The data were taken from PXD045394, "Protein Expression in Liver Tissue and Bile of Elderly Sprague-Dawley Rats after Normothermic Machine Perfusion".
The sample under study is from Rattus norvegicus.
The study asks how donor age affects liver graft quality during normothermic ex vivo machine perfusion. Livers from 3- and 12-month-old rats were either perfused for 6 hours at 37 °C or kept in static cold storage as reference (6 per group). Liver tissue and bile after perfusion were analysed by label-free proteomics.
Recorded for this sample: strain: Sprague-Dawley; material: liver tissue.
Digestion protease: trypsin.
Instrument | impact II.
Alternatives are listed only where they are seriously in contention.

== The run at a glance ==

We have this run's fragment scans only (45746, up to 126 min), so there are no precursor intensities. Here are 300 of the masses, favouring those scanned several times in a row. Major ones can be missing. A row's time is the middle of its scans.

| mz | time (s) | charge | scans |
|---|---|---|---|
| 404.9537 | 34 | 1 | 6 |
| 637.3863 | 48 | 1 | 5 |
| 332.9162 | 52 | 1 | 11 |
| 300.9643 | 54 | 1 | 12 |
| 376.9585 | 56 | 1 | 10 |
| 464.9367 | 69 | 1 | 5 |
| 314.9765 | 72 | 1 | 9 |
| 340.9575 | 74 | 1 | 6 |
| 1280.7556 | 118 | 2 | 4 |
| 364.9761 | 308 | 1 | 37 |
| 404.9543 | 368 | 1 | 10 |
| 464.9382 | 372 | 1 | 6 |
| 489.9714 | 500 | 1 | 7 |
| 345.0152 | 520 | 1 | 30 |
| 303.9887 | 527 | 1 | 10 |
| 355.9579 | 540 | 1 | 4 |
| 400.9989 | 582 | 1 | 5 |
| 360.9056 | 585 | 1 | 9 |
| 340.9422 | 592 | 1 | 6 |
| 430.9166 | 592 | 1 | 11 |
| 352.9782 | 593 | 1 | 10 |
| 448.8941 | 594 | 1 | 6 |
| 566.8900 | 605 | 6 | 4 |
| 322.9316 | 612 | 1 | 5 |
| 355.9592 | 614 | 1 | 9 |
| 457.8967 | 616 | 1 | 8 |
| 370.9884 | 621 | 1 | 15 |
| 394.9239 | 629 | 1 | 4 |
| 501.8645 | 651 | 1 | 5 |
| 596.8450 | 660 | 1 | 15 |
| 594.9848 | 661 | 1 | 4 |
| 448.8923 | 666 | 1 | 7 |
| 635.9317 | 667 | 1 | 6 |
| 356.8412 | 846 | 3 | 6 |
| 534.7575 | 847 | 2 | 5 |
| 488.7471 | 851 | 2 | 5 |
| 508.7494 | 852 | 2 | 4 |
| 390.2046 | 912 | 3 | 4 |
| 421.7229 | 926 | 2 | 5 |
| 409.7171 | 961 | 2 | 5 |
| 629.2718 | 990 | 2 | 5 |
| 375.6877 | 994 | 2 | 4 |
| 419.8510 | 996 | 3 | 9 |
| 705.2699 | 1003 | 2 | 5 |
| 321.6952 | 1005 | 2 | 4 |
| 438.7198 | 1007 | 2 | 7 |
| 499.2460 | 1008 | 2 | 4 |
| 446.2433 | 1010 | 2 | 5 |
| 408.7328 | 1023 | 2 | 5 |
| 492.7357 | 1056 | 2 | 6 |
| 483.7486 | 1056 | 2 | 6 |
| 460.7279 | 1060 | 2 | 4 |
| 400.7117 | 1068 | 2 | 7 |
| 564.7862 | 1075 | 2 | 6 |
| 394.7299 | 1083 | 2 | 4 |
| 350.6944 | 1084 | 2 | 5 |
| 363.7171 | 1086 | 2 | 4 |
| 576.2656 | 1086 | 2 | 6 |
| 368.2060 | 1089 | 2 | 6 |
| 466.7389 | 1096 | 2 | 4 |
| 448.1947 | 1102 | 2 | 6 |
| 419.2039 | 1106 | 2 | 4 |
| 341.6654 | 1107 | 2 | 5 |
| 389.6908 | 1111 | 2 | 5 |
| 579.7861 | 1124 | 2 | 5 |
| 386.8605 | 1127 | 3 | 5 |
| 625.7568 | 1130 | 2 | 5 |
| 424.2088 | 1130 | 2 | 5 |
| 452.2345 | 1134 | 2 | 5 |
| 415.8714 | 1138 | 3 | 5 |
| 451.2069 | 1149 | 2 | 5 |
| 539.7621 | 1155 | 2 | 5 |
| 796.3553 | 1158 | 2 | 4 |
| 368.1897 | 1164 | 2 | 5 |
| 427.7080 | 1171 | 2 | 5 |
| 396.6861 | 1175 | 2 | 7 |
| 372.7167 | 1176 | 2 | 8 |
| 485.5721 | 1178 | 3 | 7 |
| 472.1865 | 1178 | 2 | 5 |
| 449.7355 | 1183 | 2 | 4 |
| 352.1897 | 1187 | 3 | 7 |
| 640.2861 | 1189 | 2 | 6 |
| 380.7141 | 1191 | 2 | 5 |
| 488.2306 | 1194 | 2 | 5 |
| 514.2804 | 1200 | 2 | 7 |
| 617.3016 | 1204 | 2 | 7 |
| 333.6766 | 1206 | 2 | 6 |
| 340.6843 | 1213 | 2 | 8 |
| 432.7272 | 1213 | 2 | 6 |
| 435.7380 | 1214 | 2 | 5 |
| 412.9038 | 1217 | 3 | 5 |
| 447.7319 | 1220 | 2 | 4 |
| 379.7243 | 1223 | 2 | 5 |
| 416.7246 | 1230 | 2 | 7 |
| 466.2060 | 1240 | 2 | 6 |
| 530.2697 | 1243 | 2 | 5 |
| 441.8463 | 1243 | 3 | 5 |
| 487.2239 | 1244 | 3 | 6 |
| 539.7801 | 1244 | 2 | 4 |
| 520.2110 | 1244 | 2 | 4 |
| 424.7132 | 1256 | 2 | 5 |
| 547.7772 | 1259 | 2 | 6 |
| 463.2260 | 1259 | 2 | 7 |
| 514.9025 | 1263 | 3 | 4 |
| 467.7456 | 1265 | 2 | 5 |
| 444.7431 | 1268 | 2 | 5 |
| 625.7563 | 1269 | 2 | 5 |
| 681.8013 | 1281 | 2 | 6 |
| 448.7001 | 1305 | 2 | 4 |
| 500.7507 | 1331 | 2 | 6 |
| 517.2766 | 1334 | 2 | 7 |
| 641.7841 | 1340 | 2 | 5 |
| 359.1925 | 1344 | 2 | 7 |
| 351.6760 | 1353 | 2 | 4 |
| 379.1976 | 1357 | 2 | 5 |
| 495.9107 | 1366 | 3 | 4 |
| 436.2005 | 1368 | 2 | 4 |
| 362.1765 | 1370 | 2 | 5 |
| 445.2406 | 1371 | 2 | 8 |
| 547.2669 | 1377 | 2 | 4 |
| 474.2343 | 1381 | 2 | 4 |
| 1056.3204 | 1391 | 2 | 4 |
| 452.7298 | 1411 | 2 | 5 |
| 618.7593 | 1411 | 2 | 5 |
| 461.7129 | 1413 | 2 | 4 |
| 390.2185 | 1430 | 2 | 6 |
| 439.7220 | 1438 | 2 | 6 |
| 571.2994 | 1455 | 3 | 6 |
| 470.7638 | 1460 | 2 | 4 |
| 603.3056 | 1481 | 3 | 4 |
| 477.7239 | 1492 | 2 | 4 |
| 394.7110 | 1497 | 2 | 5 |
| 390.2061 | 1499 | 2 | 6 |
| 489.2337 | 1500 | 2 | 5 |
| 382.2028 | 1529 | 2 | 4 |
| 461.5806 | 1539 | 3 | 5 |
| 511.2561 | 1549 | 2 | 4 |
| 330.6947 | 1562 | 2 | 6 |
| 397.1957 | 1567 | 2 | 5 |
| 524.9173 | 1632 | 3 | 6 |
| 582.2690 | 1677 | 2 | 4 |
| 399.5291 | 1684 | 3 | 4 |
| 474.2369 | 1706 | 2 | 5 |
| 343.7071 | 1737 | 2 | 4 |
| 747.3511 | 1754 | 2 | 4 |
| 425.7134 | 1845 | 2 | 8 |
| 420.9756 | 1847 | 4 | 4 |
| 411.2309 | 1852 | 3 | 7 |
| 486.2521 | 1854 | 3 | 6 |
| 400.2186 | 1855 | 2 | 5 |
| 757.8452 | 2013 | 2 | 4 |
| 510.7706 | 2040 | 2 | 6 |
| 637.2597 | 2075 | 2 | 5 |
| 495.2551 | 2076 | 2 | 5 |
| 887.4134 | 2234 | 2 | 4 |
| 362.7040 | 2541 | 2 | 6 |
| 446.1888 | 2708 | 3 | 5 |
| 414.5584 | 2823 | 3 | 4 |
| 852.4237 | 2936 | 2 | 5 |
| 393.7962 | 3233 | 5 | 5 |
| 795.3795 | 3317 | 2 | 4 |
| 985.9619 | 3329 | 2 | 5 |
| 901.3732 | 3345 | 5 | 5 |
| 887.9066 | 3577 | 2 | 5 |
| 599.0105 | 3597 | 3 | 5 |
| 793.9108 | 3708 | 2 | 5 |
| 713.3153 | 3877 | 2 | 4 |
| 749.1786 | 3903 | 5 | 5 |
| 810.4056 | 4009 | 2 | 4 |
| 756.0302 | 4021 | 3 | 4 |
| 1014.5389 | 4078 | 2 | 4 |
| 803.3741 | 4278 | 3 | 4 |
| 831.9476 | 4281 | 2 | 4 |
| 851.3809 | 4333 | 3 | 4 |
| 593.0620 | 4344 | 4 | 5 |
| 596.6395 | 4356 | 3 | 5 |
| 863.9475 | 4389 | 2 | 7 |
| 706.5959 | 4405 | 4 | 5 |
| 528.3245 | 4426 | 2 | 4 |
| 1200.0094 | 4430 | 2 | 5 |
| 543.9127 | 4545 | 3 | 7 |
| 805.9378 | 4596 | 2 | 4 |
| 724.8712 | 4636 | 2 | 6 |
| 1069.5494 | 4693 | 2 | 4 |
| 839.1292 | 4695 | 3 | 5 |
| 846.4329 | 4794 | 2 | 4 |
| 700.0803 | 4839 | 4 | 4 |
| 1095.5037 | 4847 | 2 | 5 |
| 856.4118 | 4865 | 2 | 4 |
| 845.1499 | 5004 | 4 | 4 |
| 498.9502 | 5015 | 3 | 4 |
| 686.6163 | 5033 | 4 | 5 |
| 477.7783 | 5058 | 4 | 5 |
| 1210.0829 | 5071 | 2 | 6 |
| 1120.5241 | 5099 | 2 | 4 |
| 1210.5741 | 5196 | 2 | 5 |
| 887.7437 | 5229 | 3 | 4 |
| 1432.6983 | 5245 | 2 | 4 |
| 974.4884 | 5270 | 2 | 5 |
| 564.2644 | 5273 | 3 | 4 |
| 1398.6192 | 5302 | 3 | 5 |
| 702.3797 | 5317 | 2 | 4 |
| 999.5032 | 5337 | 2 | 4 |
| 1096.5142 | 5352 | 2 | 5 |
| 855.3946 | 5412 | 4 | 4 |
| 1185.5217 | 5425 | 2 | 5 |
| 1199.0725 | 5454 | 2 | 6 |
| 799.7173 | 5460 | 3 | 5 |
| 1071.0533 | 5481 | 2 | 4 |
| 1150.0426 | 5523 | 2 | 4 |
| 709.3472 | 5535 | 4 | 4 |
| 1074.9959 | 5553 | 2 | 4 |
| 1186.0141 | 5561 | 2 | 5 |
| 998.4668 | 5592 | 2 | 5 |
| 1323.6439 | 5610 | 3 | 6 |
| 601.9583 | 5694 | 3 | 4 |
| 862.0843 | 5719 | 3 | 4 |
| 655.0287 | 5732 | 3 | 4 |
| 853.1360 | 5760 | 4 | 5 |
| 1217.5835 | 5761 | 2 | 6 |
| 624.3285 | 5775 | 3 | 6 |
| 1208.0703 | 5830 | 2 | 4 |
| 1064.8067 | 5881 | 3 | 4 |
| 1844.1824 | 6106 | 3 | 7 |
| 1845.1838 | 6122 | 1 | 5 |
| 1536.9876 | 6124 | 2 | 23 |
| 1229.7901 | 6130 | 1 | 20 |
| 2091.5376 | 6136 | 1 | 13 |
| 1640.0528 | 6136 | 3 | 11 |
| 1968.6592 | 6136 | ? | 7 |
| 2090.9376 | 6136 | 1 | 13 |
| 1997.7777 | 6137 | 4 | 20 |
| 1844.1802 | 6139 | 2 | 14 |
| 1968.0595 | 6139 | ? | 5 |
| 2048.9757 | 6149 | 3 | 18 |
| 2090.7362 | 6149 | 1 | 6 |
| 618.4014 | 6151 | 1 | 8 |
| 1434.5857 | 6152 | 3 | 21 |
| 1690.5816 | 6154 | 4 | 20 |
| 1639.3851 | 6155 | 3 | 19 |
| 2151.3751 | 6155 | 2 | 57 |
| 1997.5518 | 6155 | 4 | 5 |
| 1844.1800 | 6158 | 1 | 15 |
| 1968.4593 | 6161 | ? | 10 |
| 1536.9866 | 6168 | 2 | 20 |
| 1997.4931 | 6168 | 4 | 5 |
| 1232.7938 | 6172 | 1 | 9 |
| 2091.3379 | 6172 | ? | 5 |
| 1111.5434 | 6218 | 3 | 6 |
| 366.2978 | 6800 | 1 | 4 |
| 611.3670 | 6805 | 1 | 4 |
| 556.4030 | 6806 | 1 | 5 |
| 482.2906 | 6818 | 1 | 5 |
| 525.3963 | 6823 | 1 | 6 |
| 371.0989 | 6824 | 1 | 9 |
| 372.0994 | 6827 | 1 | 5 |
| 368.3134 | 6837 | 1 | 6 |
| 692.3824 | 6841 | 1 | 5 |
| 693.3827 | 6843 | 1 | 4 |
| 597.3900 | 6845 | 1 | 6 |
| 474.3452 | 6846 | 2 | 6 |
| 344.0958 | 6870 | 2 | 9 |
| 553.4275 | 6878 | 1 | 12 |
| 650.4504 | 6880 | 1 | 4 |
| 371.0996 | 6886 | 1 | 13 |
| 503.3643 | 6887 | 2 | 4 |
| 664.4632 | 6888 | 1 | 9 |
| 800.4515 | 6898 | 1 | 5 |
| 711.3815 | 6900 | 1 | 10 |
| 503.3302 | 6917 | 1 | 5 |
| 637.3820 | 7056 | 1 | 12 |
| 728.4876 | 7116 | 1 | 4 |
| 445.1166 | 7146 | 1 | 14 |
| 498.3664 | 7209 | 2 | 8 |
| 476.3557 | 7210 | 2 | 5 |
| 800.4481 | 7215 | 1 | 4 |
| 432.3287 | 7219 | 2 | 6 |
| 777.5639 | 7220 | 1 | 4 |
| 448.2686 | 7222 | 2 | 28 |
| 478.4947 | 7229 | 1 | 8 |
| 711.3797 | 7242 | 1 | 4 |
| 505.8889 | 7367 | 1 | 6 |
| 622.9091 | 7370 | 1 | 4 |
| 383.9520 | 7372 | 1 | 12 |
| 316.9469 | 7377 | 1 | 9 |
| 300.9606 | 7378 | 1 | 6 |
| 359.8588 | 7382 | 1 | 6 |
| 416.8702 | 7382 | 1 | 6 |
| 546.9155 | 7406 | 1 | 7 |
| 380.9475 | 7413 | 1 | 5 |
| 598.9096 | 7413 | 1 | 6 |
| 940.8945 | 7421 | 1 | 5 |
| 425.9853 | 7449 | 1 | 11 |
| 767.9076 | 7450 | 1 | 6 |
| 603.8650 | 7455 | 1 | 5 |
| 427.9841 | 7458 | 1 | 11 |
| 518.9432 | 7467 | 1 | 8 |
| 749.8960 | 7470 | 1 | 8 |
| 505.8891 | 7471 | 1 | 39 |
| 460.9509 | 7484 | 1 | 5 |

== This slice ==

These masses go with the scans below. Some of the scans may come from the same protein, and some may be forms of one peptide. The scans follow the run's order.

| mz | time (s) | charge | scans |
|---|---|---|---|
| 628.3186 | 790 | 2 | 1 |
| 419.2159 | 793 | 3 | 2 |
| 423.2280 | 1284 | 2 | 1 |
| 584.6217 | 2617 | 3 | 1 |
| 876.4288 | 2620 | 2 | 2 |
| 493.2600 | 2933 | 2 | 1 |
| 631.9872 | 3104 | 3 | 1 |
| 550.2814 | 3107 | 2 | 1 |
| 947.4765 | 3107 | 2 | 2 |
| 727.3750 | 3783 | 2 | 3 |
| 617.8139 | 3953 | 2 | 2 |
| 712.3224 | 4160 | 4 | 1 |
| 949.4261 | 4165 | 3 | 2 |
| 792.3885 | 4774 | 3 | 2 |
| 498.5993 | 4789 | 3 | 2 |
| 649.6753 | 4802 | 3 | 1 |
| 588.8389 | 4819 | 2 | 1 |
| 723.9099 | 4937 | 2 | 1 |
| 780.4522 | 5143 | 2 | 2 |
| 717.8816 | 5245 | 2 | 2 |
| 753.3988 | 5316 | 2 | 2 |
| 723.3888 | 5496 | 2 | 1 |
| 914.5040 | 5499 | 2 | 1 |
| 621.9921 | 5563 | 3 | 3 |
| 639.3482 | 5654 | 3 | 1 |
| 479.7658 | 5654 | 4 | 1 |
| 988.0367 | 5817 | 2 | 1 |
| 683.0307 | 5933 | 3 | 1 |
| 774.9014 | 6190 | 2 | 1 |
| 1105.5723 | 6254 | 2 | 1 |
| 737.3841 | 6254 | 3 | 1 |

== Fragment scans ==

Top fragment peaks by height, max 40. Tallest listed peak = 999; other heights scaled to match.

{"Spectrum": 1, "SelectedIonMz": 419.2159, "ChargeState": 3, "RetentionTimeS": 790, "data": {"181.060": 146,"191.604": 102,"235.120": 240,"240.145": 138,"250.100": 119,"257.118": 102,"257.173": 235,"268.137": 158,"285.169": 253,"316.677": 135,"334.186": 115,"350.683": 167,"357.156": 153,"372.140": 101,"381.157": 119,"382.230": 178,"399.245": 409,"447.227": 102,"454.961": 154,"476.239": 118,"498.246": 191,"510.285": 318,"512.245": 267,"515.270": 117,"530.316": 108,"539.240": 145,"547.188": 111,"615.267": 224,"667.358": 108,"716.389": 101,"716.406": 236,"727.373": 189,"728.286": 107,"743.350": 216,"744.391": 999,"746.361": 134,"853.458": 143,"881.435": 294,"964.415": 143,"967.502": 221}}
Candidate sequences:
1) RQPQPHHNEL	90%
Source protein: Liver carboxylesterase 1F (Ces1f, Q64573) (or a close relative)
Peak labels: 257.173 a2, 268.137 b2-17, 285.169 b2, 498.246 b8^2, 510.285 b4, 512.245 y4, 615.267 int PHHNE, 727.373 b6-17, 744.391 b6, 746.361 y6, 853.458 a7, 881.435 b7

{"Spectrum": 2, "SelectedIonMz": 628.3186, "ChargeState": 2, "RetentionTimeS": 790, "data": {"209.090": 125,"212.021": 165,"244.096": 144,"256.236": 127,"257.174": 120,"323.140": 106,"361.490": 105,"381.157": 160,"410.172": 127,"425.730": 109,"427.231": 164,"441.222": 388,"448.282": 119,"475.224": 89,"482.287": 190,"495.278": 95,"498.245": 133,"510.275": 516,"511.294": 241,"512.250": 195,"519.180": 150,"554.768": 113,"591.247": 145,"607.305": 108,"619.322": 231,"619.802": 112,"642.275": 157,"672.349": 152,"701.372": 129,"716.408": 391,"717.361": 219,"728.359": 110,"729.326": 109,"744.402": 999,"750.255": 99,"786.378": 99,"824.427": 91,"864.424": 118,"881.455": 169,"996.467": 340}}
Same neutral mass as scan 1, in a different charge state and at about the same time. The peaks in common include scan 1's b4, b6, b7, b8^2 and y4.
Candidate sequences:
1) RQPQPHHNEL	90%
Source protein: Liver carboxylesterase 1F (Ces1f, Q64573) (or a close relative)
Peak labels: 257.174 a2, 441.222 b7^2, 482.287 a4, 498.245 b8^2, 510.275 b4, 512.250 y4, 619.322 prec-18^2, 619.802 prec-17^2, 728.359 y6-18, 729.326 y6-17, 744.402 b6, 864.424 b7-17, 881.455 b7

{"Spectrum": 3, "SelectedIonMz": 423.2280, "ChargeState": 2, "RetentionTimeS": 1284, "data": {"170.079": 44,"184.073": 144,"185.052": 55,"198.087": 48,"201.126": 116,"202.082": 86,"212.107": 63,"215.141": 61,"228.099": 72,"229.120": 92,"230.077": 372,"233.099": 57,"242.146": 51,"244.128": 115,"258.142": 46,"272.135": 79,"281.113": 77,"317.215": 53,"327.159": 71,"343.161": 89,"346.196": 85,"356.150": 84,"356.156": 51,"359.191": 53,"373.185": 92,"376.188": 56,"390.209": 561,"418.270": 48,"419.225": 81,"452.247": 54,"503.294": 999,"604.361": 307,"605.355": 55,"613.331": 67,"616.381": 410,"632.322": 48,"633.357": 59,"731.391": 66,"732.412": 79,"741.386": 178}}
Candidate sequences:
1) NDLLTNR	95%
Source protein: Liver carboxylesterase 1F (Ces1f, Q64573) (or a close relative)
Peak labels: 202.082 a2, 215.141 int LT, 229.120 int DL, 230.077 b2, 272.135 y2-17, 343.161 b3, 373.185 y3-17, 390.209 y3, 503.294 y4, 616.381 y5

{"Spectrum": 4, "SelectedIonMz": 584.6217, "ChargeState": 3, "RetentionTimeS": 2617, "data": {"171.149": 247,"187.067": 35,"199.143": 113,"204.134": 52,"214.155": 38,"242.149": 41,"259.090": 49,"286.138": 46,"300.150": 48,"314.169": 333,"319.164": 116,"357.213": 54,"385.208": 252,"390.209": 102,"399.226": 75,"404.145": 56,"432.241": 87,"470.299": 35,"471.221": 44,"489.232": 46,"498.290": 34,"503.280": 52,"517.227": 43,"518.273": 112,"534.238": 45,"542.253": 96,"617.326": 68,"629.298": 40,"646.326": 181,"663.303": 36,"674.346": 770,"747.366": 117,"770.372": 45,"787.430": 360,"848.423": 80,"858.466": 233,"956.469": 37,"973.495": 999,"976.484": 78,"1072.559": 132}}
Candidate sequences:
1) EEYLQIGATTQQSQR	99%
Source protein: Liver carboxylesterase 1F (Ces1f, Q64573) (or a close relative)
Peak labels: 259.090 b2, 390.209 y3, 404.145 b3-18, 517.227 b4-18, 518.273 y4, 629.298 y5-17, 646.326 y5, 663.303 b5, 747.366 y6, 848.423 y7, 976.484 y9, 1072.559 y10-17

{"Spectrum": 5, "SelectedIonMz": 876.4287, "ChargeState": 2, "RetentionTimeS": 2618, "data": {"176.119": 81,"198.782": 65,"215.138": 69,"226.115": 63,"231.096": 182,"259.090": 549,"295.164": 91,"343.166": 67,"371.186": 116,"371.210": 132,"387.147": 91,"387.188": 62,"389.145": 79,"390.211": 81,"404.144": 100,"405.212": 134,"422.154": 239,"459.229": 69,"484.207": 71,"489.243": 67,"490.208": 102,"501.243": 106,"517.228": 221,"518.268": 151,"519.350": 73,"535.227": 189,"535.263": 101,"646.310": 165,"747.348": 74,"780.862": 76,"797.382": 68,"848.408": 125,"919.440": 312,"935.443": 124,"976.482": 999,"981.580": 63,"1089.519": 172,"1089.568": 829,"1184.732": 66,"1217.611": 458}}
The same neutral mass as scan 4, in a different charge state and at about the same time. Shared peaks include scan 4's b2, y3, y4, y7 and y9.
Candidate sequences:
1) EEYLQIGATTQQSQR	99%
Source protein: Liver carboxylesterase 1F (Ces1f, Q64573) (or a close relative)
Peak labels: 231.096 a2, 259.090 b2, 390.211 y3, 404.144 b3-18, 405.212 int YLQ, 422.154 b3, 501.243 y4-17, 517.228 b4-18, 518.268 y4, 848.408 y7, 976.482 y9, 1089.519 b10-17, 1089.568 y10, 1217.611 y11

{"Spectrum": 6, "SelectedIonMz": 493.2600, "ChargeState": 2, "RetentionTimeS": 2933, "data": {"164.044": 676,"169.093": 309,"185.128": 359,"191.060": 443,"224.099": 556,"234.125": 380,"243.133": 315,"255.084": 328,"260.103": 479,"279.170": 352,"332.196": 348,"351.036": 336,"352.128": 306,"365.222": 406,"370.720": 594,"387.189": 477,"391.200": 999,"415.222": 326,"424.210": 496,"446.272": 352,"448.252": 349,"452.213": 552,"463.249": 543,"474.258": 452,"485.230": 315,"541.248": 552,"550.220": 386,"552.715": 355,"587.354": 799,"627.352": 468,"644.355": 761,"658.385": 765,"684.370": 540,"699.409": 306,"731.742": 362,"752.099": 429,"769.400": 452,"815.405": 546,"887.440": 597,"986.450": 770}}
Candidate sequences:
1) VAMGYVAFK	85%
Source protein: Aminomethyltransferase (Amt, Q5XI85)
Peak labels: 365.222 y3, 627.352 y5, 684.370 y6, 815.405 y7

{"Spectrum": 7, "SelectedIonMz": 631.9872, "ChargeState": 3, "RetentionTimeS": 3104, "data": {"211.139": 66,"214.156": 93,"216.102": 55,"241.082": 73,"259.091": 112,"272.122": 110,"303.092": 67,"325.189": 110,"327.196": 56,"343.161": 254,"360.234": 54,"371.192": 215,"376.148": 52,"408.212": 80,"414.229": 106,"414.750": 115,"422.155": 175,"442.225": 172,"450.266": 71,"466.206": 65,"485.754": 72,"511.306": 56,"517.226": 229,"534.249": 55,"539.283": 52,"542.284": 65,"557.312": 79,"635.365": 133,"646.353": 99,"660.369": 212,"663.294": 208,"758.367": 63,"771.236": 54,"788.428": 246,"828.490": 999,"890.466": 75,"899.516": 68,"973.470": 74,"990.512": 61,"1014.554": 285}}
Candidate sequences:
1) EEYLQIGATTQQSQGLK	90%
Source protein: a variant or close relative of Liver carboxylesterase 1F (Ces1f, Q64573)
Peak labels: 241.082 b2-18, 259.091 b2, 422.155 b3, 517.226 b4-18, 660.369 y6, 663.294 b5, 758.367 b6-18, 788.428 y7, 990.512 y9

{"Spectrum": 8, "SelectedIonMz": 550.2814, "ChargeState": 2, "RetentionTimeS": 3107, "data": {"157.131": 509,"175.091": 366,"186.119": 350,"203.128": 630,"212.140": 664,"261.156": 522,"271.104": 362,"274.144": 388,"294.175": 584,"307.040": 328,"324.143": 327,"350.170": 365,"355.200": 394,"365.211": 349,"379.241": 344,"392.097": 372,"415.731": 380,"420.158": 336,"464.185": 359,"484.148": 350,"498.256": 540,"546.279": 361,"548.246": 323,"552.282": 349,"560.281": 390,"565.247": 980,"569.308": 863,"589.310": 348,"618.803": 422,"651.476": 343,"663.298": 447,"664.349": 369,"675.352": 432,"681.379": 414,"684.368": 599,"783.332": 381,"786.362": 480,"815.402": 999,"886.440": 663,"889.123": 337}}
Candidate sequences:
1) NVAMGYVAFK	90%
Source protein: Aminomethyltransferase (Amt, Q5XI85)
Peak labels: 365.211 y3, 684.368 y6, 815.402 y7, 886.440 y8

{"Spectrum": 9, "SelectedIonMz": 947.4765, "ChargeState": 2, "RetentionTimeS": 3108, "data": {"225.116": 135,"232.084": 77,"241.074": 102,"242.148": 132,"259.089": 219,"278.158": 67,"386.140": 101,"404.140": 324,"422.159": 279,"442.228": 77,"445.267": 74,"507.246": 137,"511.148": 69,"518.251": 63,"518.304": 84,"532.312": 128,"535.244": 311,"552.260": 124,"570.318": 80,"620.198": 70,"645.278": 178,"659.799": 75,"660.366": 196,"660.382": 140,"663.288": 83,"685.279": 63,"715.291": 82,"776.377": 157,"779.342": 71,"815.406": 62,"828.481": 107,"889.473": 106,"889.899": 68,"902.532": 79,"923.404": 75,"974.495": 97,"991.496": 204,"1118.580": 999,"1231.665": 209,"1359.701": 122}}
The same neutral mass as scan 7, at another charge and at about the same time. The peaks in common include that scan's b2, b3, b5 and y6.
Candidate sequences:
1) EEYLQIGATTQQSQGLK	99%
Source protein: a variant or close relative of Liver carboxylesterase 1F (Ces1f, Q64573)
Peak labels: 242.148 int LQ, 259.089 b2, 404.140 b3-18, 422.159 b3, 507.246 a4, 532.312 y5, 535.244 b4, 645.278 b5-18, 660.366 y6, 663.288 b5, 776.377 b6, 815.406 b7-18, 889.473 y8, 1118.580 y11, 1231.665 y12, 1359.701 y13

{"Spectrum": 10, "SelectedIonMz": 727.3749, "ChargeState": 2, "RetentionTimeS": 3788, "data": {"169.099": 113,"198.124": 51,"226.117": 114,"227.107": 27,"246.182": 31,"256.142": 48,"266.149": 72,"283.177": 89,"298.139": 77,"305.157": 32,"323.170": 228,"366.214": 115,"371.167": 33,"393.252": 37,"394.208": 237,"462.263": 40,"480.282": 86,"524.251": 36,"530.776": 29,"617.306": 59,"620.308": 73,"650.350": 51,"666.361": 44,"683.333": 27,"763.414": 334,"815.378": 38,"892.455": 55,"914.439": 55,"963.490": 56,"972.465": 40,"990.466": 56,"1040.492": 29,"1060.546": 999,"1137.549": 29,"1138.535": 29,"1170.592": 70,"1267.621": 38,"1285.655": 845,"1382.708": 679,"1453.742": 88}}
Candidate sequences:
1) APPQPAEPWSFVK	99%
Source protein: Liver carboxylesterase 1F (Ces1f, Q64573) (or a close relative)
Peak labels: 169.099 b2, 198.124 int PQ-28, 226.117 int PQ, 246.182 y2, 266.149 b3, 298.139 int PAE, 323.170 int PPQ, 366.214 a4, 393.252 y3, 394.208 b4, 480.282 y4, 530.776 y9^2, 617.306 int PWSFV, 620.308 int PPQPAE, 666.361 y5, 763.414 y6, 892.455 y7, 963.490 y8, 1060.546 y9, 1170.592 y10-18, 1285.655 y11, 1382.708 y12, 1453.742 prec

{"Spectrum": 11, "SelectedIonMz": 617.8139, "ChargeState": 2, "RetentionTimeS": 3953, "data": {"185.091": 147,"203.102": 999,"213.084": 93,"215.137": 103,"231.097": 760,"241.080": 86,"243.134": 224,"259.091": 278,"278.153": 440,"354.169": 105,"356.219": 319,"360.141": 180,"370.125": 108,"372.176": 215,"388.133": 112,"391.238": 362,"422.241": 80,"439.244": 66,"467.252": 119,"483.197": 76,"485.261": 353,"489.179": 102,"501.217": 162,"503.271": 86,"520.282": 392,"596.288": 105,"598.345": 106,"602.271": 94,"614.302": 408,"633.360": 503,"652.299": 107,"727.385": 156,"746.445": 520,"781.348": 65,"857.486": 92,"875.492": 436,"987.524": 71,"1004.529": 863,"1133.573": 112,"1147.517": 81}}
Candidate sequences:
1) TEEELLEIMK	99%
Source protein: Liver carboxylesterase 1F (Ces1f, Q64573)
Peak labels: 203.102 a2, 213.084 b2-18, 215.137 int EL-28, 231.097 b2, 241.080 int EE-18, 243.134 int EL, 259.091 int EE, 278.153 y2, 356.219 int ELL, 360.141 b3, 370.125 int EEE-18, 372.176 int EEL, 388.133 int EEE, 391.238 y3, 485.261 int EELL, 489.179 b4, 501.217 int EEEL, 520.282 y4, 602.271 b5, 633.360 y5, 746.445 y6, 857.486 y7-18, 875.492 y7, 987.524 y8-17, 1004.529 y8, 1133.573 y9

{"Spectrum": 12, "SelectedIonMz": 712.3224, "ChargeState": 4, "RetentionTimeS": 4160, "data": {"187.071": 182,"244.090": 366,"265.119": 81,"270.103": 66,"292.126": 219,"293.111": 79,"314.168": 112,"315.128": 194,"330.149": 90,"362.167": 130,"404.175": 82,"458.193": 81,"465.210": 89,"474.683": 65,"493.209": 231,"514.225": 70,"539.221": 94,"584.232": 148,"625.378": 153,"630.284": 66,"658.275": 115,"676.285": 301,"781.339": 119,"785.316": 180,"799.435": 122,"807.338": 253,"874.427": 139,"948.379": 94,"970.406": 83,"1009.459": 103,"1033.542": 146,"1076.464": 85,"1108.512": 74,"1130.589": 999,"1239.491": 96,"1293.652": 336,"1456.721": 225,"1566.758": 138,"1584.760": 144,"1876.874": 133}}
Candidate sequences:
1) DAGAPTYMYEYQYYPSFSSPQRPK	99%
Source protein: Liver carboxylesterase 1F (Ces1f, Q64573)
Peak labels: 187.071 b2, 244.090 b3, 265.119 int TY, 292.126 int YQ, 293.111 int YE, 315.128 b4, 362.167 int PTY, 493.209 int PTYM, 584.232 int YEYQ, 625.378 y5, 658.275 b7-18, 676.285 b7, 785.316 int PTYMYE, 799.435 y7, 807.338 b8, 874.427 y14^2, 970.406 b9, 1033.542 y9, 1130.589 y10, 1293.652 y11, 1456.721 y12, 1566.758 y13-18, 1584.760 y13, 1876.874 y15

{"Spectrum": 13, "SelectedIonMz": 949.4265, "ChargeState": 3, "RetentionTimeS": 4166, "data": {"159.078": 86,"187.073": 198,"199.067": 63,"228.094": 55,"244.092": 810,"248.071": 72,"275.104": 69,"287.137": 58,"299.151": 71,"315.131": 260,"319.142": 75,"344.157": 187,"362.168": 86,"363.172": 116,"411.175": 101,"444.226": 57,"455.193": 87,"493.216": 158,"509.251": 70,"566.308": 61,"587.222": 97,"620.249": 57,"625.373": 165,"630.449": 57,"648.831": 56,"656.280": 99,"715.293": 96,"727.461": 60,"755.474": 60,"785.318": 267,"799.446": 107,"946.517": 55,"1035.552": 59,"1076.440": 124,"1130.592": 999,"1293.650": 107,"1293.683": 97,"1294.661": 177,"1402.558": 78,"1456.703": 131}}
The same neutral mass as scan 12, in a different charge state and at about the same time. Shared peaks include that scan's b2, b3, b4, y5, y7, y10, y11 and y12.
Candidate sequences:
1) DAGAPTYMYEYQYYPSFSSPQRPK	90%
Source protein: Liver carboxylesterase 1F (Ces1f, Q64573)
Peak labels: 159.078 a2, 187.073 b2, 244.092 b3, 315.131 b4, 344.157 int PTY-18, 362.168 int PTY, 455.193 int YQY, 625.373 y5, 785.318 int PTYMYE, 799.446 y7, 946.517 y8, 1130.592 y10, 1293.650 y11, 1456.703 y12

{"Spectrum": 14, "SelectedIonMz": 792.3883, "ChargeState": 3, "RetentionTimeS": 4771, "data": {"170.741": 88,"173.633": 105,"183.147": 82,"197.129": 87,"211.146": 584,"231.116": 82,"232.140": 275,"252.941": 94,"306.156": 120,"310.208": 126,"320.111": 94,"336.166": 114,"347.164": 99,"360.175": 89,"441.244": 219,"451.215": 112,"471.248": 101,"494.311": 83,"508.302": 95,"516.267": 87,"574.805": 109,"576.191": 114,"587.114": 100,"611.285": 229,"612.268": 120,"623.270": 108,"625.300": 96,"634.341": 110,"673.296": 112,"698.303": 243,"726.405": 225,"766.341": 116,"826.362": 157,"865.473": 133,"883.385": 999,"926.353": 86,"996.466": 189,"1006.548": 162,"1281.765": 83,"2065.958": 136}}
Candidate sequences:
1) LPVMVWIHGGGMTLGGASTYDGR	99%
Source protein: Liver carboxylesterase 1F (Ces1f, Q64573)
Peak labels: 183.147 a2, 197.129 int PV, 211.146 b2, 231.116 int VM, 232.140 y2, 310.208 b3, 347.164 y3, 441.244 b4, 611.285 y5, 698.303 y6, 726.405 b6, 826.362 y8, 883.385 y9, 996.466 y10, 2065.958 y20

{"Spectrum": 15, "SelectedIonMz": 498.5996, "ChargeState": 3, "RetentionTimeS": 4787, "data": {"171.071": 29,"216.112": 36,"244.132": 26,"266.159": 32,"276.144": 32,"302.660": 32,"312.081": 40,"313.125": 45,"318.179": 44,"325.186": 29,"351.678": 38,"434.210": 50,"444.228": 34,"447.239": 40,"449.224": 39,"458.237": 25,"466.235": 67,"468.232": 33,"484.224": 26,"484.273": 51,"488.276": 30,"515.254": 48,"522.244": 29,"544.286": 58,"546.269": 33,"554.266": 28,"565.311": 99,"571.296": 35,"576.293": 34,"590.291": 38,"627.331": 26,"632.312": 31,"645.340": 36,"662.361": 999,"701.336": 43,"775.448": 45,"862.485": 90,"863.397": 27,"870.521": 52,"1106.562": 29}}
Candidate sequences:
1) VAFAGWSLPVQYR	99%
Source protein: Aminomethyltransferase (Amt, Q5XI85)
Peak labels: 318.179 b3, 325.186 int PVQ, 466.235 y3, 544.286 y9-18^2, 565.311 y4, 632.312 b6, 645.340 y5-17, 662.361 y5, 701.336 b7-18, 775.448 y6, 862.485 y7

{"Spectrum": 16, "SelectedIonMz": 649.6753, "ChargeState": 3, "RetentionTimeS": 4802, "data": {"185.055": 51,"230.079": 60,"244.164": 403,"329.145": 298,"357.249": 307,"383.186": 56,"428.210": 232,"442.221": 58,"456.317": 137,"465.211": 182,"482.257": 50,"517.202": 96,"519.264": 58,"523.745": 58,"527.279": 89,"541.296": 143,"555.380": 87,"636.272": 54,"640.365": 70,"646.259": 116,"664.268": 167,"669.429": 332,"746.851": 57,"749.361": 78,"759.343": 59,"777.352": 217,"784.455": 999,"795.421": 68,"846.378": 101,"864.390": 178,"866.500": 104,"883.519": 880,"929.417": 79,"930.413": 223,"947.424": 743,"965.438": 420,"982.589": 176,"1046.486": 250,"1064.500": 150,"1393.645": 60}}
Candidate sequences:
1) ESYHFLSTVVDNVVLPK	99%
Source protein: Liver carboxylesterase 1F (Ces1f, Q64573)
Peak labels: 244.164 y2, 329.145 int VDN, 357.249 y3, 428.210 int VVDN, 456.317 y4, 517.202 b4, 523.745 b9-18^2, 555.380 y5, 636.272 a5, 646.259 b5-18, 664.268 b5, 669.429 y6, 749.361 a6, 759.343 b6-18, 777.352 b6, 784.455 y7, 846.378 b7-18, 864.390 b7, 866.500 y8-17, 883.519 y8, 947.424 b8-18, 965.438 b8, 982.589 y9, 1046.486 b9-18, 1064.500 b9

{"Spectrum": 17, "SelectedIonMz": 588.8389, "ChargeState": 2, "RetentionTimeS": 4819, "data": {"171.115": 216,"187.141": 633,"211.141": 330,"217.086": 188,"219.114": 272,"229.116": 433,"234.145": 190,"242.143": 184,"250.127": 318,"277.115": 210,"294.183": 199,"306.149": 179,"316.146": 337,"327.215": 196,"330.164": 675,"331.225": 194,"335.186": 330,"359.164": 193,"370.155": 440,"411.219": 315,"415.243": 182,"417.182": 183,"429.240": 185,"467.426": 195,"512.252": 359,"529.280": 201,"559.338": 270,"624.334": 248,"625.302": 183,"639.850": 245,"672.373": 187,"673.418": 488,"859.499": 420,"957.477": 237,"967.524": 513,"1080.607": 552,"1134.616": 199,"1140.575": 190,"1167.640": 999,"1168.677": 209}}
Candidate sequences:
1) VAFWTQLLAK	70%
Source protein: Liver carboxylesterase 1F (Ces1f, Q64573) (or a close relative), if the peptide is right
Peak labels: 171.115 b2, 673.418 y6, 859.499 y7

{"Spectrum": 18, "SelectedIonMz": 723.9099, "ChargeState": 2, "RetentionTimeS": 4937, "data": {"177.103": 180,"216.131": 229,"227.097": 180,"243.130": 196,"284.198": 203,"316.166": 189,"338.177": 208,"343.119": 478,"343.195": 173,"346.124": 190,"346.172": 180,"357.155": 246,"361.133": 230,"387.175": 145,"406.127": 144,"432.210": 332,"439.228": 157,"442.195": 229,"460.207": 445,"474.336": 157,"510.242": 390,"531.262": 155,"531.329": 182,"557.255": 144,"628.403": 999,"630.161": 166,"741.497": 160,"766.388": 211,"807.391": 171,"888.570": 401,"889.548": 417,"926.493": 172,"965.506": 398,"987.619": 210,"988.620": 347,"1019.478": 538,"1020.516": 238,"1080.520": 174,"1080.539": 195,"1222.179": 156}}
Candidate sequences:
1) SESGVVFLPGLLTK	85%
Source protein: Liver carboxylesterase 1F (Ces1f, Q64573)
Peak labels: 284.198 int GLL, 343.119 b4-18, 361.133 b4, 432.210 a5, 442.195 b5-18, 460.207 b5, 474.336 y4, 628.403 y6, 741.497 y7, 888.570 y8, 987.619 y9

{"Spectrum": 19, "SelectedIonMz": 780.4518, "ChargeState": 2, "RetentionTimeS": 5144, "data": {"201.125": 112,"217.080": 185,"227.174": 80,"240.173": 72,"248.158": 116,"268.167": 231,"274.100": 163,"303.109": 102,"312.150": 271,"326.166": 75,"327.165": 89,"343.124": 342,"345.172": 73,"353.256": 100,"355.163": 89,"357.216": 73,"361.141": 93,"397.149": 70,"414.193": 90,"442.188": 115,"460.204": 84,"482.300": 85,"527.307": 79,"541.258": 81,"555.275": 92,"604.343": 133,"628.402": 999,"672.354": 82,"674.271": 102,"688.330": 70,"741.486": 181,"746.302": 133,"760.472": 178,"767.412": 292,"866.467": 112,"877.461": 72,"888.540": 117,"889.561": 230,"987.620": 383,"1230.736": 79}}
Compared with scan 18, the neutral mass is about 113.08 Da heavier. Recurring here: that scan's y6, y7 and y9.
Candidate sequences:
1) ISESGVVFLPGLLTK	99%
Source protein: Liver carboxylesterase 1F (Ces1f, Q64573)
Peak labels: 201.125 b2, 248.158 y2, 268.167 int LPG, 274.100 int ESG, 312.150 b3-18, 555.275 b6-18, 628.402 y6, 672.354 b7, 741.486 y7, 888.540 y8, 987.620 y9, 1230.736 y12

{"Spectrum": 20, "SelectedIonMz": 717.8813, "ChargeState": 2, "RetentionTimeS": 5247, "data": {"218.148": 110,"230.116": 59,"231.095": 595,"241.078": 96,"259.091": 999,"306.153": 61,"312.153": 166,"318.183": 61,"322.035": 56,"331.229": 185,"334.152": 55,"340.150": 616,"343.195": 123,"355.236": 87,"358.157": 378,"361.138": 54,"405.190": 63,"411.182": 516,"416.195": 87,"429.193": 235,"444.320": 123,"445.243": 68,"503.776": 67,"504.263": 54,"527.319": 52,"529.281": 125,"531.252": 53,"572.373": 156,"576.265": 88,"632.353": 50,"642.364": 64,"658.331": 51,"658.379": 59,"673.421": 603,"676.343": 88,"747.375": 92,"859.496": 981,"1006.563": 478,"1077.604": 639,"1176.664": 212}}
Candidate sequences:
1) EEVAFWTQLLAK	99%
Source protein: Liver carboxylesterase 1F (Ces1f, Q64573) (or a close relative)
Peak labels: 218.148 y2, 231.095 a2, 241.078 b2-18, 259.091 b2, 331.229 y3, 334.152 int FW, 340.150 b3-18, 343.195 int TQL, 358.157 b3, 405.190 int AFW, 411.182 b4-18, 429.193 b4, 444.320 y4, 572.373 y5, 576.265 b5, 673.421 y6, 859.496 y7, 1006.563 y8, 1077.604 y9, 1176.664 y10

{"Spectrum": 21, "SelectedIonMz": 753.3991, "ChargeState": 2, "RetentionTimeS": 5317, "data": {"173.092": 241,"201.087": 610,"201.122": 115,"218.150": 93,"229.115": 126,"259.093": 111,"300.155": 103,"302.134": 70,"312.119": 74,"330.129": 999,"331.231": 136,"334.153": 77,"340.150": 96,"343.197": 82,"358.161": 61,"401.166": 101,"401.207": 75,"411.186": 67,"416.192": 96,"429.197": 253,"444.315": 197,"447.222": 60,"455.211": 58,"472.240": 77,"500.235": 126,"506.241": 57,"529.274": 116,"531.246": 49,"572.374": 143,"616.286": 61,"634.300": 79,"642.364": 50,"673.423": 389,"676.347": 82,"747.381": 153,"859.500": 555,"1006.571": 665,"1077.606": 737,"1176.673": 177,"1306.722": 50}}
Relative to scan 20, this peptide measures about 71.04 Da heavier. The peaks in common include that scan's y3, y4, y5, y6, y7, y8, y9 and y10. Moved by the same mass: scan 20's b2 to 330.129 (b3 here), b3 to 429.197 (b4 here), b4 to 500.235 (b5 here).
Candidate sequences:
1) AEEVAFWTQLLAK	99%
Source protein: Liver carboxylesterase 1F (Ces1f, Q64573) (or a close relative)
Peak labels: 173.092 a2, 201.087 b2, 201.122 y2-17, 218.150 y2, 259.093 int EE, 300.155 int EVA, 302.134 a3, 312.119 b3-18, 330.129 b3, 331.231 y3, 334.153 int FW, 340.150 int EEV-18, 343.197 int TQL, 358.161 int EEV, 411.186 b4-18, 416.192 int WTQ, 429.197 b4, 444.315 y4, 447.222 int EVAF, 472.240 a5, 500.235 b5, 506.241 int AFWT, 529.274 int WTQL, 572.374 y5, 673.423 y6, 859.500 y7, 1006.571 y8, 1077.606 y9, 1176.673 y10

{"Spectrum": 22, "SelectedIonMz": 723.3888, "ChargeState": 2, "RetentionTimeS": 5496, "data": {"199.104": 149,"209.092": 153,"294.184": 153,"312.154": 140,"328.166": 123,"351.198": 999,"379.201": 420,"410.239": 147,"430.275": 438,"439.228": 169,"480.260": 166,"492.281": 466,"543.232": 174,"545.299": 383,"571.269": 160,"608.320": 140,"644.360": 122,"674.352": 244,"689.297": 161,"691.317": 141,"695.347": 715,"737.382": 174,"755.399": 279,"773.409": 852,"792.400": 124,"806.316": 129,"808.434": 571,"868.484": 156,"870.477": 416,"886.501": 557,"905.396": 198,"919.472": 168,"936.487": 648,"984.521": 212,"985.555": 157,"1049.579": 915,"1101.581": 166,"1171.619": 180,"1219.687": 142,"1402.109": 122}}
Candidate sequences:
1) EPGILQLSQWFK	99%
Source protein: Prostaglandin reductase 2 (Ptgr2, Q5BK81)
Peak labels: 199.104 a2, 209.092 b2-18, 294.184 y2, 379.201 b4-18, 480.260 y3, 492.281 b5-18, 608.320 y4, 695.347 y5, 808.434 y6, 919.472 y7-17, 936.487 y7, 1049.579 y8, 1219.687 y10

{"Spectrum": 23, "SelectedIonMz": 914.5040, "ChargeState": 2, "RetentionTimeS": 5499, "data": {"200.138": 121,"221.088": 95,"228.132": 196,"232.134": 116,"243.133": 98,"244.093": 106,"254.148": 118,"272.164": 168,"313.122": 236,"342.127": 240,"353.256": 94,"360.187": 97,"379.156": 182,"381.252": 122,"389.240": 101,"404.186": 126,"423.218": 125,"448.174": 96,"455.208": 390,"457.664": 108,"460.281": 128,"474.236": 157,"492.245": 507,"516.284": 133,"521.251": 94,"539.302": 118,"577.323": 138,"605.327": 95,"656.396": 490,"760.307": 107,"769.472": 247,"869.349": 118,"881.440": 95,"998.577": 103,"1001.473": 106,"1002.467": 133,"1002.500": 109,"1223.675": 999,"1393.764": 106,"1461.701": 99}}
Candidate sequences:
1) ASIYGIPEDIIPVAIEK	45%
2) ASLYGIPEDIIPVAIEK	45%
Source protein: Liver carboxylesterase 1F (Ces1f, Q64573) (or a close relative)
Peak labels for the leading candidate: 243.133 int IE, 254.148 b3-18, 272.164 b3, 342.127 int PED, 381.252 int IPVA, 389.240 y3, 460.281 y4, 474.236 b5-18, 492.245 b5, 605.327 b6, 656.396 y6, 769.472 y7, 1223.675 y11

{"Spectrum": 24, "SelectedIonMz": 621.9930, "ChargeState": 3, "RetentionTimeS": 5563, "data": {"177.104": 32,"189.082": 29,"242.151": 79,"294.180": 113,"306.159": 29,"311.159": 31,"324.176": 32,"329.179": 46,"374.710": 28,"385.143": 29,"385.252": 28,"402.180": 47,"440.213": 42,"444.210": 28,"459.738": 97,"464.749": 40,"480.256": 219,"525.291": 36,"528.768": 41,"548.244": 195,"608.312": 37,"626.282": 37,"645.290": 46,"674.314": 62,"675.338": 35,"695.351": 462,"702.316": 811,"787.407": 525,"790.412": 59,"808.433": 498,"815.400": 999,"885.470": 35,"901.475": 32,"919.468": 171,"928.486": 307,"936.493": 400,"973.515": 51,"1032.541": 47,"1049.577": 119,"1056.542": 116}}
Relative to scan 22, the neutral mass is about 418.19 Da heavier. Shared peaks include scan 22's y2, y3, y4, y5, y6, y7 and y8.
Candidate sequences:
1) DRFEPGILQLSQWFK	99%
Source protein: Prostaglandin reductase 2 (Ptgr2, Q5BK81)
Peak labels: 242.151 int LQ, 294.180 y2, 329.179 int QLS, 402.180 b3-17, 459.738 y7-18^2, 464.749 b8^2, 480.256 y3, 525.291 y8^2, 528.768 b9^2, 548.244 b4, 608.312 y4, 645.290 b5, 695.351 y5, 702.316 b6, 787.407 a7, 790.412 y6-18, 808.433 y6, 815.400 b7, 919.468 y7-17, 928.486 b8, 936.493 y7, 1032.541 y8-17, 1049.577 y8, 1056.542 b9

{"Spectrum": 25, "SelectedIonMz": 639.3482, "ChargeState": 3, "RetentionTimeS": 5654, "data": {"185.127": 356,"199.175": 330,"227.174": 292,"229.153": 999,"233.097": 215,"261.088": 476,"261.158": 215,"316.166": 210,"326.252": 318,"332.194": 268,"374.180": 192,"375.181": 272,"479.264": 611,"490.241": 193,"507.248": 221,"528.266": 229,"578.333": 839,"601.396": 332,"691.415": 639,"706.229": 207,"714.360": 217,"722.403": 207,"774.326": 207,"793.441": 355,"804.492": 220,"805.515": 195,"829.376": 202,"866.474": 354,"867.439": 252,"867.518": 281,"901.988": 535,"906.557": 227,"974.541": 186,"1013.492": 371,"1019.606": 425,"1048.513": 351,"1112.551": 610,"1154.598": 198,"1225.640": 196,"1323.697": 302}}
Candidate sequences:
1) LAEDELRDAVLLVFANK	99%
Source protein: ADP-ribosylation factor 1 (Arf1, P84079) (or a close relative)
Peak labels: 185.127 b2, 227.174 int LL, 261.158 y2, 332.194 y3, 479.264 y4, 507.248 b9^2, 578.333 y5, 691.415 y6, 793.441 y14-17^2, 804.492 y7, 866.474 y15^2, 901.988 y16^2, 1013.492 b9, 1112.551 b10, 1225.640 b11

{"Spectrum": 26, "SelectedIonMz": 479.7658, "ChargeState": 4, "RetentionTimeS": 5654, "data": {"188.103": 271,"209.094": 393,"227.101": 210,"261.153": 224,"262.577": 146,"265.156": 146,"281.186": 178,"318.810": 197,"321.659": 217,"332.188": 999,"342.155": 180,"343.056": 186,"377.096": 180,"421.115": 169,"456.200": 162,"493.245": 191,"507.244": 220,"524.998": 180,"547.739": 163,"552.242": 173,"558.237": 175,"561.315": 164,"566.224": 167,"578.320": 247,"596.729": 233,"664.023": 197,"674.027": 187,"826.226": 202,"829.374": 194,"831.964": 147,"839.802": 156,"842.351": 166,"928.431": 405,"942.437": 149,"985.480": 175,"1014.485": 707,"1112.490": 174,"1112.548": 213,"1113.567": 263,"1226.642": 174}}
The same neutral mass as scan 25, in a different charge state and at about the same time. Shared peaks include that scan's b9^2, b10, y2, y3 and y5.
Candidate sequences:
1) LAEDELRDAVLLVFANK	90%
Source protein: ADP-ribosylation factor 1 (Arf1, P84079) (or a close relative)
Peak labels: 261.153 y2, 332.188 y3, 507.244 b9^2, 558.237 b5, 578.320 y5, 942.437 b8, 1112.548 b10

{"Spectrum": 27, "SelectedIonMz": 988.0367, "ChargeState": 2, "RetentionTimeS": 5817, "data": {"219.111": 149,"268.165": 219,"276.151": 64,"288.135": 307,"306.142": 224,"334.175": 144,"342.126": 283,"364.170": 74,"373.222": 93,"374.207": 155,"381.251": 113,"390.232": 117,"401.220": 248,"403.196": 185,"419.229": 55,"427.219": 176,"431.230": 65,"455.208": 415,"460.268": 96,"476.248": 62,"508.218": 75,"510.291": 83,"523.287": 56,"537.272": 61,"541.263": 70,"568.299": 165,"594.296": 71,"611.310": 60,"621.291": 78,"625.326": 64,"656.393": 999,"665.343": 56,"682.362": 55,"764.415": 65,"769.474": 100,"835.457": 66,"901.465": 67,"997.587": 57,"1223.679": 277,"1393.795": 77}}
Candidate sequences:
1) FASIYGIPEDIIPVAIEK	50%
2) FASLYGIPEDIIPVAIEK	50%
Source protein: Liver carboxylesterase 1F (Ces1f, Q64573) (or a close relative)
Peak labels for the leading candidate: 219.111 b2, 268.165 int GIP, 276.151 y2, 288.135 b3-18, 306.142 b3, 334.175 int IYG, 342.126 int PED, 401.220 b4-18, 419.229 b4, 455.208 int IPED, 460.268 y4, 510.291 int PVAIE, 621.291 b6-18, 656.393 y6, 665.343 int PEDIIP, 769.474 y7, 835.457 y15^2, 997.587 y9, 1223.679 y11, 1393.795 y13

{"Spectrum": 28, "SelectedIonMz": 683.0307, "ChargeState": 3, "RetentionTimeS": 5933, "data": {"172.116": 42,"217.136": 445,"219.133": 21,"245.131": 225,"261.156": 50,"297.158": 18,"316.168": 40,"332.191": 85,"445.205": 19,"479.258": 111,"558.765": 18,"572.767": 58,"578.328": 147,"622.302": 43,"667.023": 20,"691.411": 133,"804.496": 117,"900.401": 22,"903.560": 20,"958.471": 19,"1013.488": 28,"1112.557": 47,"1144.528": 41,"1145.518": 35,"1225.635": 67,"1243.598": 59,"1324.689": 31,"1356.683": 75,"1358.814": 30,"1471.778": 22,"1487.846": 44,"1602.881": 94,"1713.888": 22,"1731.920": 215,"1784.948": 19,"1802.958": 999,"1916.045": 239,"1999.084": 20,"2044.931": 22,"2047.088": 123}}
Relative to scan 26, the neutral mass is about 131.04 Da heavier. Recurring here: scan 26's y2, y3 and y5. Moved by the same mass, divided by the ion's charge: scan 26's b9^2 to 572.767 (b10^2 here), b10 to 1243.598 (b11 here).
Candidate sequences:
1) MLAEDELRDAVLLVFANK	99%
Source protein: ADP-ribosylation factor 1 (Arf1, P84079) (or a close relative)
Peak labels: 217.136 a2, 245.131 b2, 261.156 y2, 316.168 b3, 332.191 y3, 445.205 b4, 479.258 y4, 572.767 b10^2, 578.328 y5, 622.302 b11^2, 691.411 y6, 804.496 y7, 903.560 y8, 958.471 b8, 1144.528 b10, 1243.598 b11, 1356.683 b12, 1358.814 y12, 1487.846 y13, 1602.881 y14, 1731.920 y15, 1784.948 y16-18, 1802.958 y16, 1916.045 y17, 2047.088 prec

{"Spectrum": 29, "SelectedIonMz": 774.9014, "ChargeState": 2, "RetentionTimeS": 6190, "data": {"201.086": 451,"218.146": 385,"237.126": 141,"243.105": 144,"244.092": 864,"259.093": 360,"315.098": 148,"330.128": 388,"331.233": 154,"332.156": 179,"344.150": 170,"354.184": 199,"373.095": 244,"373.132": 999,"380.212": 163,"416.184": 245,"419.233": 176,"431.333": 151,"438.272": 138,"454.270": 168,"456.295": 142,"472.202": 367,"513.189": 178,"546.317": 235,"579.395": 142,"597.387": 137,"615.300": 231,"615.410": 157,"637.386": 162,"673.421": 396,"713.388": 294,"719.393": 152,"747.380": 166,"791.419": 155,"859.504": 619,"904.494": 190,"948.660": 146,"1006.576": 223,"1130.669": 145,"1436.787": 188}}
Compared with scan 21, this peptide measures about 43.00 Da heavier. Shared peaks include that scan's y2, y3, y6, y7 and y8. Moved by the same mass: that scan's b2 to 244.092, b3 to 373.132, b4 to 472.202.
Candidate sequences:
1) (carb)-AEEVAFWTQLLAK	85%
Source protein: Liver carboxylesterase 1F (Ces1f, Q64573) (or a close relative)
Peak labels: 218.146 y2, 244.092 b2, 331.233 y3, 373.132 b3, 472.202 b4, 673.421 y6, 859.504 y7, 1006.576 y8

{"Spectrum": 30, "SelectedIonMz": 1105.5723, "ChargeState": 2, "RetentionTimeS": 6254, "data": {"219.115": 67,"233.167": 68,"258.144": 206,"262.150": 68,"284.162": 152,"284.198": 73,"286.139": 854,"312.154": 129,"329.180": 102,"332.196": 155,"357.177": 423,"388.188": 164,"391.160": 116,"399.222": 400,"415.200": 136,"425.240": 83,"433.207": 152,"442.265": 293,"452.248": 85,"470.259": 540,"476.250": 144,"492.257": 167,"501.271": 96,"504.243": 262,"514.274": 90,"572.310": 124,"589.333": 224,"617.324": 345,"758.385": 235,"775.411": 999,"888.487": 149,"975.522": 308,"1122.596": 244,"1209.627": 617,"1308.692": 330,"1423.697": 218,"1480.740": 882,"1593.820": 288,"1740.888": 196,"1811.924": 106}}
Candidate sequences:
1) DGILAFIGDVSFSIPSVMVSR	99%
Source protein: Liver carboxylesterase 1F (Ces1f, Q64573)
Peak labels: 258.144 a3, 262.150 y2, 284.198 int GIL, 286.139 b3, 332.196 int LAF, 399.222 b4, 415.200 int PSVM, 433.207 int FIGD, 442.265 a5, 452.248 b5-18, 470.259 b5, 492.257 y4, 589.333 a6, 617.324 b6, 758.385 y7-17, 775.411 y7, 888.487 y8, 975.522 y9, 1122.596 y10, 1209.627 y11, 1308.692 y12, 1480.740 y14, 1593.820 y15, 1740.888 y16, 1811.924 y17

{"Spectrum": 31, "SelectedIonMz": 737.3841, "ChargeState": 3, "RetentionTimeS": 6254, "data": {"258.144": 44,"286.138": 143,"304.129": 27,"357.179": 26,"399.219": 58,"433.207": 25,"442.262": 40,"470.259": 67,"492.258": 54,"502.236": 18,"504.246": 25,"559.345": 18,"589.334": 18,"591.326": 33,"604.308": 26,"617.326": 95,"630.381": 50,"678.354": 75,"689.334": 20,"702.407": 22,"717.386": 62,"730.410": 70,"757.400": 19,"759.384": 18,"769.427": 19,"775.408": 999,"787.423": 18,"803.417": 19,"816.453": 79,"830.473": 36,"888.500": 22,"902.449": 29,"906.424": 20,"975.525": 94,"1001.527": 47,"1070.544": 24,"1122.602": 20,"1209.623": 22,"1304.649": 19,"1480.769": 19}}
The same neutral mass as scan 30, in a different charge state and at about the same time. Recurring here: that scan's b5, b6, y4, y7, y8, y9, y10 and y11.
Candidate sequences:
1) DGILAFIGDVSFSIPSVMVSR	99%
Source protein: Liver carboxylesterase 1F (Ces1f, Q64573)
Peak labels: 258.144 a3, 286.138 b3, 399.219 b4, 433.207 int FIGD, 442.262 a5, 470.259 b5, 492.258 y4, 589.334 a6, 591.326 y5, 617.326 b6, 678.354 y6, 730.410 b7, 757.400 y7-18, 769.427 b8-18, 775.408 y7, 787.423 b8, 888.500 y8, 902.449 b9, 975.525 y9, 1001.527 b10, 1070.544 b11-18, 1122.602 y10, 1209.623 y11, 1304.649 b13-18
Likely co-fragmented peptide: KNVDFLIAEYFEHVEEAVWAVEALK, 4+, precursor 738.13. Ions: 559.345 y5, 604.308 b5, 630.381 y6, 717.386 b6, 816.453 y7, 830.473 b7, 1480.769 y13

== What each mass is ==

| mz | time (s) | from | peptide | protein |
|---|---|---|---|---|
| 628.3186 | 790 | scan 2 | RQPQPHHNEL | Ces1f (or a close relative) |
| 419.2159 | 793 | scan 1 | RQPQPHHNEL | Ces1f (or a close relative) |
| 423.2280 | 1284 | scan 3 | NDLLTNR | Ces1f (or a close relative) |
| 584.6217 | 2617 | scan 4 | EEYLQIGATTQQSQR | Ces1f (or a close relative) |
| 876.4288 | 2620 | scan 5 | EEYLQIGATTQQSQR | Ces1f (or a close relative) |
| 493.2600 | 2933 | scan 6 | VAMGYVAFK | Amt |
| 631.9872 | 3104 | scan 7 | EEYLQIGATTQQSQGLK | a variant or close relative of Ces1f |
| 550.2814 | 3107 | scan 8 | NVAMGYVAFK | Amt |
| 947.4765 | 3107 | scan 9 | EEYLQIGATTQQSQGLK | a variant or close relative of Ces1f |
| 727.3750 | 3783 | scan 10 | APPQPAEPWSFVK | Ces1f (or a close relative) |
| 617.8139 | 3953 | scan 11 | TEEELLEIMK | Ces1f |
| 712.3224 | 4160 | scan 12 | DAGAPTYMYEYQYYPSFSSPQRPK | Ces1f |
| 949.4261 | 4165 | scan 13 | DAGAPTYMYEYQYYPSFSSPQRPK | Ces1f |
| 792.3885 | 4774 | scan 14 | LPVMVWIHGGGMTLGGASTYDGR | Ces1f |
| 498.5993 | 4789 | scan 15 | VAFAGWSLPVQYR | Amt |
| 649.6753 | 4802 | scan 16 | ESYHFLSTVVDNVVLPK | Ces1f |
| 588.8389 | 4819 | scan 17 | VAFWTQLLAK (uncertain) | Ces1f (or a close relative), if the peptide is right |
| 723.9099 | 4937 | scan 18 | SESGVVFLPGLLTK | Ces1f |
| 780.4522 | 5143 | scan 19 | ISESGVVFLPGLLTK | Ces1f |
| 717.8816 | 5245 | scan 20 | EEVAFWTQLLAK | Ces1f (or a close relative) |
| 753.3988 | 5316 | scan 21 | AEEVAFWTQLLAK | Ces1f (or a close relative) |
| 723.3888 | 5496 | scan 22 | EPGILQLSQWFK | Ptgr2 |
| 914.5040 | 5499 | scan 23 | ASIYGIPEDIIPVAIEK (I or L uncertain) | Ces1f (or a close relative) |
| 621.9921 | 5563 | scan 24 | DRFEPGILQLSQWFK | Ptgr2 |
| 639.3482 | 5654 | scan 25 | LAEDELRDAVLLVFANK | Arf1 (or a close relative) |
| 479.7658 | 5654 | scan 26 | LAEDELRDAVLLVFANK | Arf1 (or a close relative) |
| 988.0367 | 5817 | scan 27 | FASIYGIPEDIIPVAIEK (I or L uncertain) | Ces1f (or a close relative) |
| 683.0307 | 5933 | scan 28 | MLAEDELRDAVLLVFANK | Arf1 (or a close relative) |
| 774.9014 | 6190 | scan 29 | (carb)-AEEVAFWTQLLAK | Ces1f (or a close relative) |
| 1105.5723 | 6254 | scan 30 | DGILAFIGDVSFSIPSVMVSR | Ces1f |
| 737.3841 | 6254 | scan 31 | DGILAFIGDVSFSIPSVMVSR | Ces1f |

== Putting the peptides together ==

- Scans 1, 2, 3, 4, 5, 7, 9, 10, 11, 12, 13, 14, 16, 18, 19, 20, 21, 23, 27, 29, 30 and 31: 16 peptides of Liver carboxylesterase 1F (Ces1f, Q64573) or of its close relatives. Scan 17 may belong here too.
- Scans 6, 8 and 15: 3 peptides of Aminomethyltransferase (Amt, Q5XI85). These scans cover residues 50-62 and 359-368 of its 403 residues.
- Scans 22 and 24: 2 peptides of Prostaglandin reductase 2 (Ptgr2, Q5BK81). These scans cover residues 294-308 of its 351 residues.
- Scans 25, 26 and 28: 2 peptides of ADP-ribosylation factor 1 (Arf1, P84079). These scans cover residues 110-127 of its 181 residues. Each could also come from a close relative.